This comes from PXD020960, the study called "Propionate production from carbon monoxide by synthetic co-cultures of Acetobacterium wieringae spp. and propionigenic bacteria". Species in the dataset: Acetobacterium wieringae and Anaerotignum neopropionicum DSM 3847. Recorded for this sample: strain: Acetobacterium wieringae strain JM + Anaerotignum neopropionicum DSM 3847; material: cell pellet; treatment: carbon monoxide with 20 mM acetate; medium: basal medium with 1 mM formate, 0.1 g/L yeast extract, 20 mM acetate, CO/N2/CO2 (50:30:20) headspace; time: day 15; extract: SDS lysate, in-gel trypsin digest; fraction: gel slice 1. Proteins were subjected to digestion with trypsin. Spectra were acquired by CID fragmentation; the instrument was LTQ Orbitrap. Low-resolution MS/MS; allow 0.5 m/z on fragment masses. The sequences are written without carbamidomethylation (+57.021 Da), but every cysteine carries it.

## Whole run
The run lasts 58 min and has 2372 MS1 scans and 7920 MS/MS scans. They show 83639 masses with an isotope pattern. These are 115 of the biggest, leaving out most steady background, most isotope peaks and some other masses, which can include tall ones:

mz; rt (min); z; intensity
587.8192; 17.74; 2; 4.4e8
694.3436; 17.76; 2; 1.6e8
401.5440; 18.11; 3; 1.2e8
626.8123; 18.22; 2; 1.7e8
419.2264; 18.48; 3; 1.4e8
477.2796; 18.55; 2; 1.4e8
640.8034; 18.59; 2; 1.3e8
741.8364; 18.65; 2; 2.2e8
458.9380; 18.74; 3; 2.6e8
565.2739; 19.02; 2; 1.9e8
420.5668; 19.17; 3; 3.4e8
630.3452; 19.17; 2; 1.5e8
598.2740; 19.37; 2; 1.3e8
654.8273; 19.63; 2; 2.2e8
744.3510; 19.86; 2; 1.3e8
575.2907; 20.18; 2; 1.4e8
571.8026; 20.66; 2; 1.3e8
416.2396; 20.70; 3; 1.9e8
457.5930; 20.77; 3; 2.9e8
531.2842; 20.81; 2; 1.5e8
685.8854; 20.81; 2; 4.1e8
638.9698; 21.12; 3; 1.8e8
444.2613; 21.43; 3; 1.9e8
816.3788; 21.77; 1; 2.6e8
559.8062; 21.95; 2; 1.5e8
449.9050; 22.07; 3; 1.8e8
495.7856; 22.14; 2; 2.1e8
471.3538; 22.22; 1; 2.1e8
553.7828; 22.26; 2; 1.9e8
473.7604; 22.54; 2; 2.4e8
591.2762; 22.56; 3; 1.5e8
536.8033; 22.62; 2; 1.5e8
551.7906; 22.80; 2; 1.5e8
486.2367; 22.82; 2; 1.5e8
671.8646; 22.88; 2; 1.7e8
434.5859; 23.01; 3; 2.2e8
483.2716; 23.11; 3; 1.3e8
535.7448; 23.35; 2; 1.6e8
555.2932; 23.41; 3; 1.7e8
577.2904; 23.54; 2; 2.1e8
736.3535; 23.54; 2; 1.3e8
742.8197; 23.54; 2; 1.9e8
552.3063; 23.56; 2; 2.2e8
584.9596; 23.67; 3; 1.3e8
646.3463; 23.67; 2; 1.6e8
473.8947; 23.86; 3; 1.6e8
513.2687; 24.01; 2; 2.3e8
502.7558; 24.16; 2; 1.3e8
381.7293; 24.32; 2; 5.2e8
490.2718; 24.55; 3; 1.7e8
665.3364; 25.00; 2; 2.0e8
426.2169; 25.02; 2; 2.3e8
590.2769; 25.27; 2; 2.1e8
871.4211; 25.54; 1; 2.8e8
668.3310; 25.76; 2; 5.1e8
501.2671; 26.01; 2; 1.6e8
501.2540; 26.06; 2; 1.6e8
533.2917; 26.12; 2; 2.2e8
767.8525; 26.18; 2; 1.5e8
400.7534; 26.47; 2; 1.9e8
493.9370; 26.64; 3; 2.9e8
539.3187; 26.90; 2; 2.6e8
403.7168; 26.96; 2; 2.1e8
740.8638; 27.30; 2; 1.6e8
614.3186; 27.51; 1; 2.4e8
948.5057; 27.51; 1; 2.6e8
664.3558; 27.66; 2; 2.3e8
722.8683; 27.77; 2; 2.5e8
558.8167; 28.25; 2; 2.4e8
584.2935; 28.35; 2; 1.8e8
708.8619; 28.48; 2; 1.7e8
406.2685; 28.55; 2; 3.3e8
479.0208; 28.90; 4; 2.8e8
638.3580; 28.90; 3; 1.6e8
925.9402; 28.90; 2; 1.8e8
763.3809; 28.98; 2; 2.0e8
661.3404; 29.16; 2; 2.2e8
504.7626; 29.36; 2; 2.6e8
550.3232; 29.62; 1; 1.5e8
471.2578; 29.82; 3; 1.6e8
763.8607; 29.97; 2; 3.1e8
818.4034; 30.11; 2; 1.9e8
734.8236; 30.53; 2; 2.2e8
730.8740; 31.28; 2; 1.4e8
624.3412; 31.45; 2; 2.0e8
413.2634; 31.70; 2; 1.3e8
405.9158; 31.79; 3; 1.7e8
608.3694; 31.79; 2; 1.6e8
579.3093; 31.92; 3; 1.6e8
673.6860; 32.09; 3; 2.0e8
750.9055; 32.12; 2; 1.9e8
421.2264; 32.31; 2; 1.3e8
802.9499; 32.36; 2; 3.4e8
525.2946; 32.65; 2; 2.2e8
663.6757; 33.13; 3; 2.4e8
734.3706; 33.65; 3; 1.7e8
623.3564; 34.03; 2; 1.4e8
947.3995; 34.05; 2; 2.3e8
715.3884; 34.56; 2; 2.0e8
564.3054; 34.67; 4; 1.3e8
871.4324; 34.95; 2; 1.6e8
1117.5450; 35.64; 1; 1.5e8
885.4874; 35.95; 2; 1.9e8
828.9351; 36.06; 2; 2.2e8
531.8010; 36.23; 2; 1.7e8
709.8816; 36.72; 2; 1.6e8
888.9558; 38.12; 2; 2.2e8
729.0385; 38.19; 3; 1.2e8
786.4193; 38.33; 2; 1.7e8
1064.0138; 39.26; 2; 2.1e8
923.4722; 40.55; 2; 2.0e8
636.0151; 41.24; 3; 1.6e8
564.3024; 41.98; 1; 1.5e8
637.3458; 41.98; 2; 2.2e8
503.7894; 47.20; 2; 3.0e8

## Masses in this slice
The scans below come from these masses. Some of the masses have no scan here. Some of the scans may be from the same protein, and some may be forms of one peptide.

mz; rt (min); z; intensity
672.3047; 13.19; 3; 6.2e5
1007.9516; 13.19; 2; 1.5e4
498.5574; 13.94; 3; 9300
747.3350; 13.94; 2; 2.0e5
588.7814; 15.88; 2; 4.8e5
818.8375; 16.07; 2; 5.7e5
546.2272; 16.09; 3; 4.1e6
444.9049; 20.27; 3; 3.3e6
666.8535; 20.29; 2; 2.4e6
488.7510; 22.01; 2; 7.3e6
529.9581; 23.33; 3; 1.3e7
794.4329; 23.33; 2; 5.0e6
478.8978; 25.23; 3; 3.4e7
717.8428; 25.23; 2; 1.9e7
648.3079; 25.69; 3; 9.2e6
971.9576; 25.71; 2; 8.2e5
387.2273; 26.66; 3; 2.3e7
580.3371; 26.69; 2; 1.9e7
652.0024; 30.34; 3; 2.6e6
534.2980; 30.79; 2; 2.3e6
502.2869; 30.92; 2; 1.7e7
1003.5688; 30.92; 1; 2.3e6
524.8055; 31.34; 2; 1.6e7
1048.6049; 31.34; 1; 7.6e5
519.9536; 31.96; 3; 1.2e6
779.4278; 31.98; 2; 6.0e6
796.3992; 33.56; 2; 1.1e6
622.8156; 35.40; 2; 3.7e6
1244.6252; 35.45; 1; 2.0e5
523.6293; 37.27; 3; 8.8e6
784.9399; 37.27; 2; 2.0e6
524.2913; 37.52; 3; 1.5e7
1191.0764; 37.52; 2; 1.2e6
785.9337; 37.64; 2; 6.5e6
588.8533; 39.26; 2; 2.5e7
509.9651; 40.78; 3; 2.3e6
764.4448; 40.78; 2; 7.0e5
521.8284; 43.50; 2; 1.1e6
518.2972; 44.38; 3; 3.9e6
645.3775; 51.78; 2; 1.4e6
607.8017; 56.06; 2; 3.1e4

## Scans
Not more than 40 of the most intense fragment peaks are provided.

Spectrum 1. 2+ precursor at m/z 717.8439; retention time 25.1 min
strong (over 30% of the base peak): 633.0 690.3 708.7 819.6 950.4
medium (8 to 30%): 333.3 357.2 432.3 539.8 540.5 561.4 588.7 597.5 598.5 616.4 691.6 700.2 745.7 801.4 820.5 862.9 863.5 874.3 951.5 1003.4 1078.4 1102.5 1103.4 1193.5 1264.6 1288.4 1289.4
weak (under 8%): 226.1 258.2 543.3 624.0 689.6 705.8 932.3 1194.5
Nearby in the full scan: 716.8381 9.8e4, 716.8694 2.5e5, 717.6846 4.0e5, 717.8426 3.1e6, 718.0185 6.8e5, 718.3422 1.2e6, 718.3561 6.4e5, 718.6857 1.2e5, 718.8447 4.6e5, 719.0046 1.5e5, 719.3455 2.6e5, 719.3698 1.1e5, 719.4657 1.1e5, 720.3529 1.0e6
Match: GIADKMEEEVGEK (99%)
From: Glutamine synthetase (glnA_1, A0A136WDX0, Anaerotignum neopropionicum)
Fragment assignments:
| m/z | ion |
|---|---|
| 258.2 | y2-H2O+ |
| 333.3 | y3+ |
| 357.2 | b4+ |
| 432.3 | y4+ |
| 539.8 | y9++ |
| 543.3 | y5-H2O+ |
| 561.4 | y5+ |
| 597.5 | y10++ |
| 616.4 | b6+ |
| 624.0 | y11-H2O++ |
| 633.0 | y11++ |
| 689.6 | y12++ |
| 690.3 | y6+ |
| 708.7 | p-H2O++ |
| 801.4 | y7-H2O+ |
| 819.6 | y7+ |
| 820.5 | y7+ iso1 |
| 874.3 | b8+ |
| 932.3 | y8-H2O+ |
| 950.4 | y8+ |
| 951.5 | y8+ iso1 |
| 1003.4 | b9+ |
| 1078.4 | y9+ |
| 1102.5 | b10+ |
| 1103.4 | b10+ iso1 |
| 1193.5 | y10+ |
| 1194.5 | y10+ iso1 |
| 1264.6 | y11+ |
| 1288.4 | b12+ |
| 1289.4 | b12+ iso1 |

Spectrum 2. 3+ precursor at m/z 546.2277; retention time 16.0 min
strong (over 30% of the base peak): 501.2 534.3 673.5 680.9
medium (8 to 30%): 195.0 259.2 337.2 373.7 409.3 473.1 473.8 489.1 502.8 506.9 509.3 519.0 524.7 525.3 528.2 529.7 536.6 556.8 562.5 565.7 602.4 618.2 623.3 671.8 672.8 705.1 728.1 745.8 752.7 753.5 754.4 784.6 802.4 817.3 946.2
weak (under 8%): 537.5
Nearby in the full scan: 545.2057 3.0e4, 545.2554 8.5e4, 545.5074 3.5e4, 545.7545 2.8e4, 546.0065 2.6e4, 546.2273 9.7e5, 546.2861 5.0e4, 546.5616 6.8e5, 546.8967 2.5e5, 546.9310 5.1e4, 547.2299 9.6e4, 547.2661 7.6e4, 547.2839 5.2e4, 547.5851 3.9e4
Match: EM(ox)DDEKAEAEYYK (99%)
From: Glutamine synthetase (glnA_1, A0A136WDX0, Anaerotignum neopropionicum)
Fragment assignments:
| m/z | ion |
|---|---|
| 259.2 | b2-H2O+ |
| 337.2 | y5++ |
| 373.7 | b6-H2O++ |
| 409.3 | b7-H2O++ |
| 473.1 | y3+ |
| 473.8 | b8-H2O++ |
| 501.2 | y8++ |
| 509.3 | b9-H2O++ |
| 565.7 | y9++ |
| 602.4 | y4+ |
| 618.2 | b5-H2O+ |
| 623.3 | y10++ |
| 673.5 | y5+ |
| 680.9 | y11++ |
| 802.4 | y6+ |
| 817.3 | b7-H2O+ |

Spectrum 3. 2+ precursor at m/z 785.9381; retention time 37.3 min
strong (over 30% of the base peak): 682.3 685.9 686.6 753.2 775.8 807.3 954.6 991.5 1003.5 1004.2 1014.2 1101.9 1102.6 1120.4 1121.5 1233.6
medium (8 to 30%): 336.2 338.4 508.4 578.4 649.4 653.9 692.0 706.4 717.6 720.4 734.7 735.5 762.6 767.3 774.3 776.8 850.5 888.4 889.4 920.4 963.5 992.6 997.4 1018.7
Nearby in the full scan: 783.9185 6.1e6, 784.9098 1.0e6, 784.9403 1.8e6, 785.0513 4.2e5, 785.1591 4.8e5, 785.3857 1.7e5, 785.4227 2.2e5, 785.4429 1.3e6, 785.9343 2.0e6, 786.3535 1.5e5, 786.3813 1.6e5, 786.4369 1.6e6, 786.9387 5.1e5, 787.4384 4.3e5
Match: VVHIEALTM(ox)LDLAK isolated at M+2 (90%)
From: Glutamine synthetase (glnA_1, A0A136WDX0, Anaerotignum neopropionicum)
Fragment assignments:
| m/z | ion |
|---|---|
| 336.2 | b3+ |
| 578.4 | b5+ |
| 649.4 | b6+ |
| 685.9 | y12++ |
| 706.4 | y6+ |
| 735.5 | y13++ |
| 775.8 | p-H2O++ |
| 807.3 | y7+ |
| 920.4 | y8+ |
| 991.5 | y9+ |
| 992.6 | y9+ iso1 |
| 1120.4 | y10+ |
| 1121.5 | y10+ iso1 |
| 1233.6 | y11+ |

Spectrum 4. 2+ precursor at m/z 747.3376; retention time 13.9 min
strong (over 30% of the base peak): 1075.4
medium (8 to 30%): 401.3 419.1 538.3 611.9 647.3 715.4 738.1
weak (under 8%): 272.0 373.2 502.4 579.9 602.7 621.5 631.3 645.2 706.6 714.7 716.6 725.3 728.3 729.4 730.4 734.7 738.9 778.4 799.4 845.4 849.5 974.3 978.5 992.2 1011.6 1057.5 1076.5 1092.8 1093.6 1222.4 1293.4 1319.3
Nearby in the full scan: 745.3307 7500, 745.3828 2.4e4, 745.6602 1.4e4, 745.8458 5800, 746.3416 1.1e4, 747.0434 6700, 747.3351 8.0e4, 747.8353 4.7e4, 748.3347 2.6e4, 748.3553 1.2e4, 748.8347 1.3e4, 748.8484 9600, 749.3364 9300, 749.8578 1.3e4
Match: TVAM(ox)PEAM(ox)ETPER (99%)
From: Electron transfer flavoprotein subunit alpha/FixB family protein (FXB42_14770, A0A5D0WI36, Acetobacterium wieringae)
Fragment assignments:
| m/z | ion |
|---|---|
| 272.0 | b3+ |
| 401.3 | y3+ or b4-H2O+ |
| 419.1 | b4+ |
| 502.4 | y4+ |
| 538.3 | y9++ |
| 611.9 | y10++ |
| 631.3 | y5+ |
| 645.2 | b6+ |
| 647.3 | y11++ |
| 738.1 | p-H2O++ |
| 778.4 | y6+ |
| 845.4 | b8-H2O+ |
| 849.5 | y7+ |
| 974.3 | b9-H2O+ |
| 992.2 | b9+ |
| 1057.5 | y9-H2O+ |
| 1075.4 | y9+ |
| 1076.5 | y9+ iso1 |
| 1093.6 | b10+ |
| 1222.4 | y10+ |
| 1293.4 | y11+ |

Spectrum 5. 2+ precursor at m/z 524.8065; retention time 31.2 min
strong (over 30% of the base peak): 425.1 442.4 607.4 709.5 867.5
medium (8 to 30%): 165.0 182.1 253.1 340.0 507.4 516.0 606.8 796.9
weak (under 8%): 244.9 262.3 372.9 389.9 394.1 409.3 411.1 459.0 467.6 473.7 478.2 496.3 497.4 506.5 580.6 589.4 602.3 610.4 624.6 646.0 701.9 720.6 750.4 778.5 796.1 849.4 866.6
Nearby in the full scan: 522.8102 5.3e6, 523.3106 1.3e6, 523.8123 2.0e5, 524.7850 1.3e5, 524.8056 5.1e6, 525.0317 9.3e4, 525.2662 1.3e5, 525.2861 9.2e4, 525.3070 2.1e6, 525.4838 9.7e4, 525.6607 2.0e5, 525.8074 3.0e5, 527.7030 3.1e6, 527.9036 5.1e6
Match: KSILPAVSAY (99%)
From: Glutamine synthetase (glnA_1, A0A136WDX0, Anaerotignum neopropionicum)
Fragment assignments:
| m/z | ion |
|---|---|
| 165.0 | y1-NH3+ |
| 182.1 | y1+ |
| 253.1 | y2+ |
| 340.0 | y3+ |
| 442.4 | b4+ |
| 516.0 | p-H2O++ |
| 589.4 | y6-H2O+ |
| 607.4 | y6+ |
| 610.4 | b6+ |
| 709.5 | b7+ |
| 778.5 | b8-H2O+ |
| 849.4 | b9-H2O+ |
| 867.5 | b9+ |

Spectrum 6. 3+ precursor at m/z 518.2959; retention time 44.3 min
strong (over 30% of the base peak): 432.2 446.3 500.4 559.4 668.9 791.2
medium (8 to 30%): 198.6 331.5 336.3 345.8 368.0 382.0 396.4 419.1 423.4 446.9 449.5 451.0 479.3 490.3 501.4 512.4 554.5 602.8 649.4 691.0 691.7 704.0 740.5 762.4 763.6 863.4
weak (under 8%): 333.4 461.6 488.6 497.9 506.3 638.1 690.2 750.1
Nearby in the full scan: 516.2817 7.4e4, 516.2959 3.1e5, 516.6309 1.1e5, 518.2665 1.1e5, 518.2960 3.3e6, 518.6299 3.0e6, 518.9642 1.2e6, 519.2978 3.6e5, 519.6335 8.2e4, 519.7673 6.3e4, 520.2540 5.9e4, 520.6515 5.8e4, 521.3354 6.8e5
Match: VVHIEALTMLDLAK (99%)
From: Glutamine synthetase (glnA_1, A0A136WDX0, Anaerotignum neopropionicum)
Fragment assignments:
| m/z | ion |
|---|---|
| 331.5 | y3+ |
| 336.3 | b3+ |
| 345.8 | y6++ |
| 382.0 | b7++ |
| 396.4 | y7++ |
| 423.4 | b8-H2O++ |
| 432.2 | b8++ |
| 446.3 | y4+ |
| 449.5 | b4+ |
| 488.6 | y9++ |
| 497.9 | b9++ |
| 512.4 | p-H2O+++ |
| 554.5 | b10++ |
| 559.4 | y5+ |
| 602.8 | b11-H2O++ |
| 649.4 | b6+ |
| 690.2 | y6+ |
| 704.0 | b13++ |
| 762.4 | b7+ |
| 791.2 | y7+ |
| 863.4 | b8+ |

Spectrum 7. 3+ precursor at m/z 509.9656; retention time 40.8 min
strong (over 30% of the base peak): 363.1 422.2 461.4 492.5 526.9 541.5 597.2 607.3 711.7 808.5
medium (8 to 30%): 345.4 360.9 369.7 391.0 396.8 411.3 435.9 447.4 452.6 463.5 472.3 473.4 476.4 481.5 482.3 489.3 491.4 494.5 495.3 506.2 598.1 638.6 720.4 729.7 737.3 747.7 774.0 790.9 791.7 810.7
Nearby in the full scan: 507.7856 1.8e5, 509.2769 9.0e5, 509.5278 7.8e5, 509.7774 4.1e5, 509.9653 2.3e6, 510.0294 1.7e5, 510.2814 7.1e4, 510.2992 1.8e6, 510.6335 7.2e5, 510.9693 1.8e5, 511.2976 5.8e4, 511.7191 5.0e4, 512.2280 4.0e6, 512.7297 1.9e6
Match: KELGIPVAIMLDTK (99%)
From: Pyruvate kinase (pyk, A0A5D0WHD3, Acetobacterium wieringae)
Fragment assignments:
| m/z | ion |
|---|---|
| 363.1 | y3+ |
| 369.7 | b7++ |
| 461.4 | b9++ |
| 476.4 | y4+ |
| 494.5 | y9++ |
| 526.9 | b10++ |
| 607.3 | y5+ |
| 720.4 | y6+ |
| 737.3 | b7+ |
| 808.5 | b8+ |

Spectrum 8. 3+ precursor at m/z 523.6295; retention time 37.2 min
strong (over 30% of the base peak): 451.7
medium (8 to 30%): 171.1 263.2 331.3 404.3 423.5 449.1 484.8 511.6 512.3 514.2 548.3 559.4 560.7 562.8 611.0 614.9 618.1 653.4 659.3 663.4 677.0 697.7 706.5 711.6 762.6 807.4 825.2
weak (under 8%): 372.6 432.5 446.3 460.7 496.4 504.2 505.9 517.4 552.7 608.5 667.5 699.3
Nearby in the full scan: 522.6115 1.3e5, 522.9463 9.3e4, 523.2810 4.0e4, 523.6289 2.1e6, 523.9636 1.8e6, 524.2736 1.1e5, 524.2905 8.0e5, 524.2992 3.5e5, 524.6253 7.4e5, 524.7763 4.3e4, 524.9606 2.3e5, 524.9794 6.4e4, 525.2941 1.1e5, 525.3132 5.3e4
Against scan 6, this peptide measures about 16.00 Da heavier. Shared peaks include scan 6's b7+, b8++, y3+, y4+ and y5+. Moved by the same mass, divided by the ion's charge: scan 6's b9++ to 505.9, b10++ to 562.8, y6+ to 706.5, y7+ to 807.4, y7++ to 404.3.
Match: VVHIEALTM(ox)LDLAK (99%)
From: Glutamine synthetase (glnA_1, A0A136WDX0, Anaerotignum neopropionicum)
Fragment assignments:
| m/z | ion |
|---|---|
| 171.1 | a2+ |
| 331.3 | y3+ |
| 372.6 | b7-H2O++ |
| 404.3 | y7++ |
| 423.5 | b8-H2O++ |
| 432.5 | b8++ |
| 446.3 | y4+ |
| 451.7 | y8-H2O++ or y12-H2O+++ |
| 460.7 | y8++ |
| 496.4 | y9++ |
| 505.9 | b9++ |
| 559.4 | y5+ |
| 560.7 | y10++ |
| 562.8 | b10++ |
| 608.5 | y11-H2O++ |
| 611.0 | b11-H2O++ |
| 667.5 | b12-H2O++ |
| 706.5 | y6+ |
| 762.6 | b7+ |
| 807.4 | y7+ |

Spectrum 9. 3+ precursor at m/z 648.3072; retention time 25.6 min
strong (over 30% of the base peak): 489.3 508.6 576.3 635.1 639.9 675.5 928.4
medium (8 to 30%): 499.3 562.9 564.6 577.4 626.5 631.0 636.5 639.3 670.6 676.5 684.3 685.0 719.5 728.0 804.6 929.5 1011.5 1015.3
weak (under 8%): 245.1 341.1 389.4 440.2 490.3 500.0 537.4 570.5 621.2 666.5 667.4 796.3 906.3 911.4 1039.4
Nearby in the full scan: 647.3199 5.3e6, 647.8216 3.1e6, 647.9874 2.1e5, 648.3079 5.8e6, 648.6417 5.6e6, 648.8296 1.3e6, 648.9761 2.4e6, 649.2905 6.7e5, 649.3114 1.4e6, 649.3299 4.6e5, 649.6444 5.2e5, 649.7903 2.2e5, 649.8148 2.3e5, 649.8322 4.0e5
Match: FSISHENLPNEVSPGCR (90%)
From: Pyruvate kinase (pyk, A0A5D0WHD3, Acetobacterium wieringae)
Fragment assignments:
| m/z | ion |
|---|---|
| 245.1 | y4++ |
| 489.3 | y4+ |
| 490.3 | y4+ iso1 |
| 499.3 | y9-H2O++ |
| 508.6 | y9++ |
| 564.6 | y10++ or y15-H2O+++ |
| 576.3 | y5+ |
| 577.4 | y5+ iso1 |
| 635.1 | b11++ |
| 675.5 | y6+ |
| 676.5 | y6+ iso1 |
| 684.3 | b12++ |
| 728.0 | b13++ |
| 804.6 | y7+ |
| 911.4 | b8-NH3+ |
| 928.4 | b8+ |
| 929.5 | b8+ iso1 |
| 1015.3 | y9+ |

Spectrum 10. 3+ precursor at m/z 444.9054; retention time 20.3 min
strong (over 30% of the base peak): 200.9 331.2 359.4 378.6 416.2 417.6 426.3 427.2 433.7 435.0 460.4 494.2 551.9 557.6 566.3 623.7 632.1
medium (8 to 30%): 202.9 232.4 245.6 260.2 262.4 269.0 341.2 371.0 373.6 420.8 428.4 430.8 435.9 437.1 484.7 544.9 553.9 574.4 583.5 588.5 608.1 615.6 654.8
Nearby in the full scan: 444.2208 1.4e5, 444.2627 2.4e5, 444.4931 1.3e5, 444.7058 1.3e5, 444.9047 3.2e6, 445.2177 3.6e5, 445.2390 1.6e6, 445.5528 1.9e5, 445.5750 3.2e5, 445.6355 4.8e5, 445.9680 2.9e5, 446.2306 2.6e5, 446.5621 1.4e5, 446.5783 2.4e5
Match: SDDKGEIQLVTK (95%)
From: DegV domain-containing protein (ACWI_27710, A0A1F2PEE6, Acetobacterium wieringae)
Fragment assignments:
| m/z | ion |
|---|---|
| 202.9 | b2+ |
| 373.6 | b7++ |
| 416.2 | y7++ or y11+++ |
| 460.4 | y4+ |
| 484.7 | b9-H2O++ |
| 494.2 | b9++ |
| 566.3 | y10++ |
| 588.5 | y5+ |
| 623.7 | y11++ |
| 632.1 | b6+ |

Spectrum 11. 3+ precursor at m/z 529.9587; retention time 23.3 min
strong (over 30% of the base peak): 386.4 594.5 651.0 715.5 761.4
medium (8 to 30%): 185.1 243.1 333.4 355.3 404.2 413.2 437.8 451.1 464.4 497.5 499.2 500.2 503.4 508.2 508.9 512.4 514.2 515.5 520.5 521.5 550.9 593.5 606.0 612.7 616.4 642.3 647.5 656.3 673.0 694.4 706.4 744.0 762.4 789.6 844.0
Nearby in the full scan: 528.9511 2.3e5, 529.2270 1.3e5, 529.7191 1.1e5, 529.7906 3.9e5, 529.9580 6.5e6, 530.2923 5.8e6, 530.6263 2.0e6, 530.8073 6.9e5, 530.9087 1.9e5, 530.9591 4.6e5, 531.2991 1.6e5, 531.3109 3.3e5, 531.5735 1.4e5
Match: TGELSAGKVELVAGEK (99%)
From: Pyruvate kinase (pyk, A0A5D0WHD3, Acetobacterium wieringae)
Fragment assignments:
| m/z | ion |
|---|---|
| 404.2 | y4+ |
| 503.4 | y5+ |
| 515.5 | y10++ |
| 550.9 | y11++ |
| 594.5 | y12++ |
| 616.4 | y6+ or b7+ |
| 651.0 | y13++ |
| 715.5 | y14++ |
| 744.0 | y15++ |

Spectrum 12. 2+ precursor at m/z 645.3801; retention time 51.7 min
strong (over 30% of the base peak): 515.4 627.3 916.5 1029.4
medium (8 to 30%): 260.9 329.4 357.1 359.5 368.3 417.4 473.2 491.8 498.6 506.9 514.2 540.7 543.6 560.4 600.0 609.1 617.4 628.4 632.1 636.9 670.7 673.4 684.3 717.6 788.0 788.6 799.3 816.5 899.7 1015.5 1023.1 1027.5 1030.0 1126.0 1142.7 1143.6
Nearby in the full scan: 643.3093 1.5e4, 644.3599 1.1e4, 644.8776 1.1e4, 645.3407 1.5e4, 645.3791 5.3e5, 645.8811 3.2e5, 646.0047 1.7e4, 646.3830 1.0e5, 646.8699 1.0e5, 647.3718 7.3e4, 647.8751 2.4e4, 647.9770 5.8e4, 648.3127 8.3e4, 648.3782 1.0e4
Match: FLLQDLSNLVK (99%)
From: DegV domain-containing protein (ACWI_27710, A0A1F2PEE6, Acetobacterium wieringae)
Fragment assignments:
| m/z | ion |
|---|---|
| 260.9 | b2+ |
| 359.5 | y3+ |
| 473.2 | y4+ |
| 515.4 | y9++ |
| 560.4 | y5+ |
| 617.4 | b5+ |
| 673.4 | y6+ |
| 788.6 | y7+ |
| 799.3 | b7-H2O+ |
| 916.5 | y8+ |
| 1027.5 | b9-NH3+ |
| 1029.4 | y9+ |
| 1142.7 | y10+ |

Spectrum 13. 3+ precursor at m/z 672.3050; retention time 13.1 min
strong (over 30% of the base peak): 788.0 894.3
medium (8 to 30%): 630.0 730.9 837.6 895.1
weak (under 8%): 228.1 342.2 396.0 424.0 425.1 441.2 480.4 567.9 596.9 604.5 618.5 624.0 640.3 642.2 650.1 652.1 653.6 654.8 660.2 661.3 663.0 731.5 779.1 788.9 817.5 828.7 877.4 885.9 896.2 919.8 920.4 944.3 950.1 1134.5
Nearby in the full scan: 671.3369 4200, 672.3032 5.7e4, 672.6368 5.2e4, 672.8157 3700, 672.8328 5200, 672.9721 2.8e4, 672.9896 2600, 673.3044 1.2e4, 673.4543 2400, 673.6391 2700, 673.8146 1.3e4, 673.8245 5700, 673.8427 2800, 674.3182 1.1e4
Match: INPDPDNDSPISEAIM(ox)DR (85%); or anything else (15%)
From: ATP-binding protein (LNN31_15175, A0ABY6HC83, Acetobacterium wieringae)
Fragment assignments:
| m/z | ion |
|---|---|
| 228.1 | b2+ |
| 567.9 | y10++ |
| 652.1 | b6+ |
| 730.9 | y13-H2O++ |
| 788.0 | y14++ |
| 837.6 | y7+ or y15-NH3++ |
| 894.3 | y16++ |
| 1134.5 | y10+ |

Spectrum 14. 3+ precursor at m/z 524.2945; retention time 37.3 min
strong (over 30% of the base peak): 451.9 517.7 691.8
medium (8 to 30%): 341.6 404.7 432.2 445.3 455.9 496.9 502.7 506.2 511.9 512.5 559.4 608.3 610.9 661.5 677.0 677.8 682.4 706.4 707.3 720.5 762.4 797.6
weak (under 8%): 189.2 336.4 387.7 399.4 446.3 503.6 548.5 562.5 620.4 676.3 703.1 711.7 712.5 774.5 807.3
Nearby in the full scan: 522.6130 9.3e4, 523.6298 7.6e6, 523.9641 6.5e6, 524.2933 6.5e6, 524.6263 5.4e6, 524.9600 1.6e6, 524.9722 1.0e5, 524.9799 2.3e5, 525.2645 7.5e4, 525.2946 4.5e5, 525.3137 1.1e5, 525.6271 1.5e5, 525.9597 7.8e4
Match: VVHIEALTM(ox)LDLAK isolated at M+2 (90%)
From: Glutamine synthetase (glnA_1, A0A136WDX0, Anaerotignum neopropionicum)
Fragment assignments:
| m/z | ion |
|---|---|
| 336.4 | b3+ |
| 432.2 | b8++ |
| 451.9 | y8-H2O++ or y12-H2O+++ |
| 506.2 | b9++ |
| 517.7 | p-H2O+++ |
| 559.4 | y5+ |
| 562.5 | b10++ |
| 610.9 | b11-H2O++ |
| 676.3 | b12++ |
| 703.1 | b13-H2O++ |
| 706.4 | y6+ |
| 762.4 | b7+ |
| 807.3 | y7+ |

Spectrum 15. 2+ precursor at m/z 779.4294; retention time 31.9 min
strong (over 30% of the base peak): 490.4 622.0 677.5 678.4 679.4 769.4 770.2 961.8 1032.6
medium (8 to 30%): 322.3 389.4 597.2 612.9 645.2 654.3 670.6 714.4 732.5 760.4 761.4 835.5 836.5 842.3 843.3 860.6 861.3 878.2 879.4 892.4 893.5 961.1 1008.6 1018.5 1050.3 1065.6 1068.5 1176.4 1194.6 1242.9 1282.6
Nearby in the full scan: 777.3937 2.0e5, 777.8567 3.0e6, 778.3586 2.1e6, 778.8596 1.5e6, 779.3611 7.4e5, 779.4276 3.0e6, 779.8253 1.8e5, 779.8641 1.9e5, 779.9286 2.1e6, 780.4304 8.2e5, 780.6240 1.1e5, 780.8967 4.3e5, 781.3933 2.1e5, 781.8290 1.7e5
Match: SIDPIATQEITITR (99%)
From: Type I-C CRISPR-associated protein Cas7/Csd2 (cas7c, A0A5D0WVF5, Acetobacterium wieringae)
Fragment assignments:
| m/z | ion |
|---|---|
| 389.4 | y3+ |
| 490.4 | y4+ |
| 597.2 | b6+ |
| 622.0 | y11++ |
| 670.6 | y12-H2O++ or a7+ |
| 714.4 | y6-H2O+ |
| 732.5 | y6+ |
| 860.6 | y7+ |
| 961.8 | y8+ |
| 1032.6 | y9+ |
| 1068.5 | b10+ |
| 1242.9 | y11+ |
| 1282.6 | b12+ |

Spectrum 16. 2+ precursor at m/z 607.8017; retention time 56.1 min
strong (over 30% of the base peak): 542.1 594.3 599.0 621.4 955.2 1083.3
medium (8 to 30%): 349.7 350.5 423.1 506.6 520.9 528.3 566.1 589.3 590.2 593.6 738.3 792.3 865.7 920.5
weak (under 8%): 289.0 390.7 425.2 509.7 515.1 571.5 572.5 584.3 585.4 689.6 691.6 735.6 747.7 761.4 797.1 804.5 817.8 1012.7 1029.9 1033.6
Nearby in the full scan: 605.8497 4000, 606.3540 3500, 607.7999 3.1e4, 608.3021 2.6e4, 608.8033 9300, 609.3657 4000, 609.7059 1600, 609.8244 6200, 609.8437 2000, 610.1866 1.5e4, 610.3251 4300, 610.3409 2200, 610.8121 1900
Match: YWPFPTYGAL (99%)
From: Glutamine synthetase (glnA_1, A0A136WDX0, Anaerotignum neopropionicum)
Fragment assignments:
| m/z | ion |
|---|---|
| 423.1 | y4+ |
| 566.1 | a4+ |
| 594.3 | b4+ |
| 599.0 | p-H2O++ |
| 621.4 | y6+ |
| 792.3 | b6+ |
| 865.7 | y8+ |
| 955.2 | b7+ |
| 1012.7 | b8+ |
| 1033.6 | y9-H2O+ |
| 1083.3 | b9+ |

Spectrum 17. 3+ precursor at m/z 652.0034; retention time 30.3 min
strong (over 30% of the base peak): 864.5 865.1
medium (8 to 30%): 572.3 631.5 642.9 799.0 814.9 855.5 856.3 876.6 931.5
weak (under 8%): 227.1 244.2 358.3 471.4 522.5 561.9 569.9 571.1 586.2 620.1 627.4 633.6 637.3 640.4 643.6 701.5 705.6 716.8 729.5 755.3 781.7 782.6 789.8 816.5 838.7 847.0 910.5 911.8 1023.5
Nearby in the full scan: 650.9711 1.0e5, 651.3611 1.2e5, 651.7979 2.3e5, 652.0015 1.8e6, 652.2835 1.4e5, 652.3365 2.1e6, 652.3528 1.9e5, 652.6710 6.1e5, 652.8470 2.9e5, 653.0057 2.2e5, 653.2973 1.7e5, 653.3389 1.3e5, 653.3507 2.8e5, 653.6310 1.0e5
Match: IIVGNHEFIDDETLNPK (99%)
From: DegV domain-containing protein (ACWI_27710, A0A1F2PEE6, Acetobacterium wieringae)
Fragment assignments:
| m/z | ion |
|---|---|
| 244.2 | y2+ |
| 358.3 | y3+ |
| 471.4 | y4+ |
| 569.9 | b10++ |
| 572.3 | y5+ |
| 627.4 | b11++ |
| 701.5 | y6+ |
| 729.5 | y12++ |
| 799.0 | b14++ |
| 814.9 | y14++ |
| 816.5 | y7+ |
| 855.5 | y15-H2O++ |
| 856.3 | b15++ |
| 864.5 | y15++ |
| 910.5 | b8+ |
| 931.5 | y8+ |
| 1023.5 | b9+ |

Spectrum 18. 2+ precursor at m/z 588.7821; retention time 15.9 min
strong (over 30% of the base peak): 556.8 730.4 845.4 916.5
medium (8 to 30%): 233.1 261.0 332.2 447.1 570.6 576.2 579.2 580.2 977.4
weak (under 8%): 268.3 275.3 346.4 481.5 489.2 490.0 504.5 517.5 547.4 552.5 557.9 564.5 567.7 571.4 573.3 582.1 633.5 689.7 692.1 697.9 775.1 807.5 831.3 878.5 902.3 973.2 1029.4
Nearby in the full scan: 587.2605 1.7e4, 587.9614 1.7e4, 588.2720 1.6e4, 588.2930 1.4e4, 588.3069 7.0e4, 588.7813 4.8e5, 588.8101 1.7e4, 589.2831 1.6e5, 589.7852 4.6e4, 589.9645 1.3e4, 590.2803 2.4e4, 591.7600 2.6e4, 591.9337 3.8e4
Match: M(ox)IADPESAAAGK (99%)
From: Electron transfer flavoprotein subunit alpha/FixB family protein (FXB42_14770, A0A5D0WI36, Acetobacterium wieringae)
Fragment assignments:
| m/z | ion |
|---|---|
| 233.1 | a2+ |
| 261.0 | b2+ |
| 275.3 | y3+ |
| 332.2 | b3+ |
| 447.1 | b4+ |
| 633.5 | y7+ |
| 730.4 | y8+ |
| 831.3 | b8+ |
| 845.4 | y9+ |
| 902.3 | b9+ |
| 916.5 | y10+ |
| 973.2 | b10+ |
| 1029.4 | y11+ |

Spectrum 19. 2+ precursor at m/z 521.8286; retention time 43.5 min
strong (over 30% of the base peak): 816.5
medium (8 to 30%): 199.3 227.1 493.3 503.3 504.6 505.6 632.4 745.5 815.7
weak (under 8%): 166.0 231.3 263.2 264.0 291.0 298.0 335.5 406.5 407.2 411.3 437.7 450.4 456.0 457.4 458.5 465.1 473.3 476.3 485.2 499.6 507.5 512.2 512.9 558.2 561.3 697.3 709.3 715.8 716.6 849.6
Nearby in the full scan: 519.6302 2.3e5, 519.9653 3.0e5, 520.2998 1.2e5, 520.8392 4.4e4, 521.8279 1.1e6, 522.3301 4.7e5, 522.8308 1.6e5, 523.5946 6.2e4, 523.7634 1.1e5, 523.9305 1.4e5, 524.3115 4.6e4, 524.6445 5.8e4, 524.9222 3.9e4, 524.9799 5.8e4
Match: ILAIASDVLK (65%); or IIALDILSGK (30%)
The fragments do not clearly separate these candidates.
From: Lipoprotein (FXB42_04665, A0A5D0WT83, Acetobacterium wieringae), if the peptide is right
Fragment assignments, assuming the first:
| m/z | ion |
|---|---|
| 199.3 | a2+ |
| 227.1 | b2+ |
| 298.0 | b3+ |
| 411.3 | b4+ |
| 512.9 | p-H2O++ |
| 561.3 | y5+ |
| 632.4 | y6+ |
| 745.5 | y7+ |
| 816.5 | y8+ |

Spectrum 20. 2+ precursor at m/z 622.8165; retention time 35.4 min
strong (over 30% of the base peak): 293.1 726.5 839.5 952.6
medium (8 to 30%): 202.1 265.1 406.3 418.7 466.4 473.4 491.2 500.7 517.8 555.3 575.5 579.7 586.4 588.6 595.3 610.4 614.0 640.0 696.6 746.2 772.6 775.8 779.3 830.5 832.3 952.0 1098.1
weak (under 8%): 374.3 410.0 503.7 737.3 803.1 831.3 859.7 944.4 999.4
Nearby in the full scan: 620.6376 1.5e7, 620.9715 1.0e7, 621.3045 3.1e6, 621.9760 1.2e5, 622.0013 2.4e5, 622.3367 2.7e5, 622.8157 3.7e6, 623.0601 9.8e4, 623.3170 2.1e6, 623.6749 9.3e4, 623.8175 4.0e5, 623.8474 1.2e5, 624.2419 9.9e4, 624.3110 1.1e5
Match: YEILMEGYVK (99%)
From: Glutamine synthetase (glnA_1, A0A136WDX0, Anaerotignum neopropionicum)
Fragment assignments:
| m/z | ion |
|---|---|
| 265.1 | a2+ |
| 293.1 | b2+ |
| 406.3 | b3+ |
| 466.4 | y4+ |
| 491.2 | a4+ |
| 595.3 | y5+ |
| 614.0 | p-H2O++ |
| 726.5 | y6+ |
| 779.3 | b6+ |
| 839.5 | y7+ |
| 952.6 | y8+ |
| 999.4 | b8+ |

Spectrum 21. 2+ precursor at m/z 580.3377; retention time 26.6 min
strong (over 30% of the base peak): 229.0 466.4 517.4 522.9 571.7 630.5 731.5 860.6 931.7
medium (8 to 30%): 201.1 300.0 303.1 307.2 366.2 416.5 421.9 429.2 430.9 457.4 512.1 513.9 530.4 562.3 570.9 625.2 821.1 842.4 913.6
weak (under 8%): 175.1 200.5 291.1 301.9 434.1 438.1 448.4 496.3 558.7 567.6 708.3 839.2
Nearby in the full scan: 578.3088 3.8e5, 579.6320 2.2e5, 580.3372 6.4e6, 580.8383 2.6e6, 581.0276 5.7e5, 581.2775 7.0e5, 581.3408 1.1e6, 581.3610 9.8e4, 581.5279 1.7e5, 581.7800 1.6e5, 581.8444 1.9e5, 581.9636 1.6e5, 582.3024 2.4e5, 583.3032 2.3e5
Match: DLAETITLKR (99%)
From: Glutamine synthetase (glnA_1, A0A136WDX0, Anaerotignum neopropionicum)
Fragment assignments:
| m/z | ion |
|---|---|
| 175.1 | y1+ |
| 201.1 | a2+ |
| 229.0 | b2+ |
| 366.2 | y6++ |
| 416.5 | y3+ |
| 421.9 | y7-H2O++ |
| 429.2 | b4+ |
| 430.9 | y7++ |
| 457.4 | y8-H2O++ |
| 466.4 | y8++ |
| 513.9 | y9-H2O++ |
| 517.4 | y4+ |
| 522.9 | y9++ |
| 530.4 | b5+ |
| 571.7 | p-H2O++ |
| 630.5 | y5+ |
| 731.5 | y6+ |
| 860.6 | y7+ |
| 913.6 | y8-H2O+ |
| 931.7 | y8+ |

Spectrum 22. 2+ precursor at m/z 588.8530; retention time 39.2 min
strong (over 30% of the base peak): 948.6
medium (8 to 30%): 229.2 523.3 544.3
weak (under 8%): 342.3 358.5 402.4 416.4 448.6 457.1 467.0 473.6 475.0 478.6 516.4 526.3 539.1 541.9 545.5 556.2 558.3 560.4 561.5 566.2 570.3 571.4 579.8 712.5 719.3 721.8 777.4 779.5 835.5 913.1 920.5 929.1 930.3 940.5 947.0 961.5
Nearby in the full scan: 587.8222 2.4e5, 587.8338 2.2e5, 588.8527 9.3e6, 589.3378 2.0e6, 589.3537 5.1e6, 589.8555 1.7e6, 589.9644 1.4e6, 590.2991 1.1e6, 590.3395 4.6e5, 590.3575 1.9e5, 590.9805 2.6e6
Match: no confident match

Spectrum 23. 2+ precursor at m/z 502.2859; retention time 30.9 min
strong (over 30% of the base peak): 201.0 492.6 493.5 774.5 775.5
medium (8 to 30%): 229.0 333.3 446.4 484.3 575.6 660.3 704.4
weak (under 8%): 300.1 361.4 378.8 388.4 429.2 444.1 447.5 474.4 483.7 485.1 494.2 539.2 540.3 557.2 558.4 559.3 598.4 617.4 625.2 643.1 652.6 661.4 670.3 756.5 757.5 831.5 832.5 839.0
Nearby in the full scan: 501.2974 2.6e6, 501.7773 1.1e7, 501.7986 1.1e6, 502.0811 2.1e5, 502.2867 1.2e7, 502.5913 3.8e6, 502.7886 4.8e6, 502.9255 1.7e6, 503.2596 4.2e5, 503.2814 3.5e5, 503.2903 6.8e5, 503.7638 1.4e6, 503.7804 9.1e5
Compared with scan 21, the neutral mass is about 156.10 Da lighter. Recurring here: scan 21's b2+ and b4+. Shifted by that mass: that scan's y4+ to 361.4 (y3+ here), y5+ to 474.4 (y4+ here), y6+ to 575.6 (y5+ here), y7+ to 704.4 (y6+ here), y8+ to 775.5 (y7+ here).
Match: DLAETITLK (99%)
From: Glutamine synthetase (glnA_1, A0A136WDX0, Anaerotignum neopropionicum)
Fragment assignments:
| m/z | ion |
|---|---|
| 201.0 | a2+ |
| 229.0 | b2+ |
| 300.1 | b3+ |
| 361.4 | y3+ |
| 429.2 | b4+ |
| 474.4 | y4+ |
| 575.6 | y5+ |
| 625.2 | b6-H2O+ |
| 704.4 | y6+ |
| 757.5 | y7-H2O+ |
| 775.5 | y7+ |

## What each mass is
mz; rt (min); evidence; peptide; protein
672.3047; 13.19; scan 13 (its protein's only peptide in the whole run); INPDPDNDSPISEAIM(ox)DR; ATP-binding protein (A0ABY6HC83) (rests on one peptide)
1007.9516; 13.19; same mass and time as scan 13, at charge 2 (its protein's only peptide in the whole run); INPDPDNDSPISEAIM(ox)DR; ATP-binding protein (A0ABY6HC83) (rests on one peptide)
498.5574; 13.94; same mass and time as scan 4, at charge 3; TVAM(ox)PEAM(ox)ETPER; Electron transfer flavoprotein subunit alpha/FixB family protein (A0A5D0WI36)
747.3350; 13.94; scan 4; TVAM(ox)PEAM(ox)ETPER; Electron transfer flavoprotein subunit alpha/FixB family protein (A0A5D0WI36)
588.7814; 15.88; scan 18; M(ox)IADPESAAAGK; Electron transfer flavoprotein subunit alpha/FixB family protein (A0A5D0WI36)
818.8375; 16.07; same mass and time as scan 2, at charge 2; EM(ox)DDEKAEAEYYK; Glutamine synthetase (A0A136WDX0)
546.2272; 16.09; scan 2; EM(ox)DDEKAEAEYYK; Glutamine synthetase (A0A136WDX0)
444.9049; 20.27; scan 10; SDDKGEIQLVTK; DegV domain-containing protein (A0A1F2PEE6)
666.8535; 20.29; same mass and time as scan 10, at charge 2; SDDKGEIQLVTK; DegV domain-containing protein (A0A1F2PEE6)
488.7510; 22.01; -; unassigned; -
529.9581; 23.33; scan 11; TGELSAGKVELVAGEK; pyk
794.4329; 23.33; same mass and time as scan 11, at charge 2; TGELSAGKVELVAGEK; pyk
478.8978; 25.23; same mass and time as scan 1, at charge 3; GIADKMEEEVGEK; Glutamine synthetase (A0A136WDX0)
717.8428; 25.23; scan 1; GIADKMEEEVGEK; Glutamine synthetase (A0A136WDX0)
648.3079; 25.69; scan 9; FSISHENLPNEVSPGCR; pyk
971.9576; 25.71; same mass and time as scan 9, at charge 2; FSISHENLPNEVSPGCR; pyk
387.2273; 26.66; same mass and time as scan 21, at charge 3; DLAETITLKR; Glutamine synthetase (A0A136WDX0)
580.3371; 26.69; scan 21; DLAETITLKR; Glutamine synthetase (A0A136WDX0)
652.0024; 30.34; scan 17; IIVGNHEFIDDETLNPK; DegV domain-containing protein (A0A1F2PEE6)
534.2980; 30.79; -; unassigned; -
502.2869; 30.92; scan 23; DLAETITLK; Glutamine synthetase (A0A136WDX0)
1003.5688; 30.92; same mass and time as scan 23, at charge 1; DLAETITLK; Glutamine synthetase (A0A136WDX0)
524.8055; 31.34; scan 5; KSILPAVSAY; Glutamine synthetase (A0A136WDX0)
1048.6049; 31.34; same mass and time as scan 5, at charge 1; KSILPAVSAY; Glutamine synthetase (A0A136WDX0)
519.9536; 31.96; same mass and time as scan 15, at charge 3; SIDPIATQEITITR; cas7c
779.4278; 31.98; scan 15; SIDPIATQEITITR; cas7c
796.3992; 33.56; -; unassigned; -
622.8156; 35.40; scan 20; YEILMEGYVK; Glutamine synthetase (A0A136WDX0)
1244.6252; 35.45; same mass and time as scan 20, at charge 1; YEILMEGYVK; Glutamine synthetase (A0A136WDX0)
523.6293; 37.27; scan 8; VVHIEALTM(ox)LDLAK; Glutamine synthetase (A0A136WDX0)
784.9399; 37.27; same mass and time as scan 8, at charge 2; VVHIEALTM(ox)LDLAK; Glutamine synthetase (A0A136WDX0)
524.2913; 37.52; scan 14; VVHIEALTM(ox)LDLAK isolated at M+2; Glutamine synthetase (A0A136WDX0)
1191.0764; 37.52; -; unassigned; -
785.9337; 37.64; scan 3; VVHIEALTM(ox)LDLAK isolated at M+2; Glutamine synthetase (A0A136WDX0)
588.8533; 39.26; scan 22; unassigned; -
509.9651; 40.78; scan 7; KELGIPVAIMLDTK; pyk
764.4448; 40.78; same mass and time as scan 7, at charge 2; KELGIPVAIMLDTK; pyk
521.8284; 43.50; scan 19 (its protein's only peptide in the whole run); ILAIASDVLK (uncertain); Lipoprotein (A0A5D0WT83), if the peptide is right (rests on one peptide)
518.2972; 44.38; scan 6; VVHIEALTMLDLAK; Glutamine synthetase (A0A136WDX0)
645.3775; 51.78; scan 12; FLLQDLSNLVK; DegV domain-containing protein (A0A1F2PEE6)
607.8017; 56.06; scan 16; YWPFPTYGAL; Glutamine synthetase (A0A136WDX0)

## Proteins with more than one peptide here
- Scans 1, 2, 3, 5, 6, 8, 14, 16, 20, 21 and 23: 8 peptides of Glutamine synthetase (glnA_1, A0A136WDX0, Anaerotignum neopropionicum). These scans cover residues 561-594, 597-606, 647-659 and 671-693 of its 698 residues.
- Scans 4 and 18: 2 peptides of Electron transfer flavoprotein subunit alpha/FixB family protein (FXB42_14770, A0A5D0WI36, Acetobacterium wieringae). These scans cover residues 391-415 of its 418 residues.
- Scans 7, 9 and 11: 3 peptides of Pyruvate kinase (pyk, A0A5D0WHD3, Acetobacterium wieringae). These scans cover residues 55-68, 74-89 and 104-120 of its 580 residues.
- Scans 10, 12 and 17: 3 peptides of DegV domain-containing protein (ACWI_27710, A0A1F2PEE6, Acetobacterium wieringae). These scans cover residues 32-48, 161-171 and 194-205 of its 281 residues.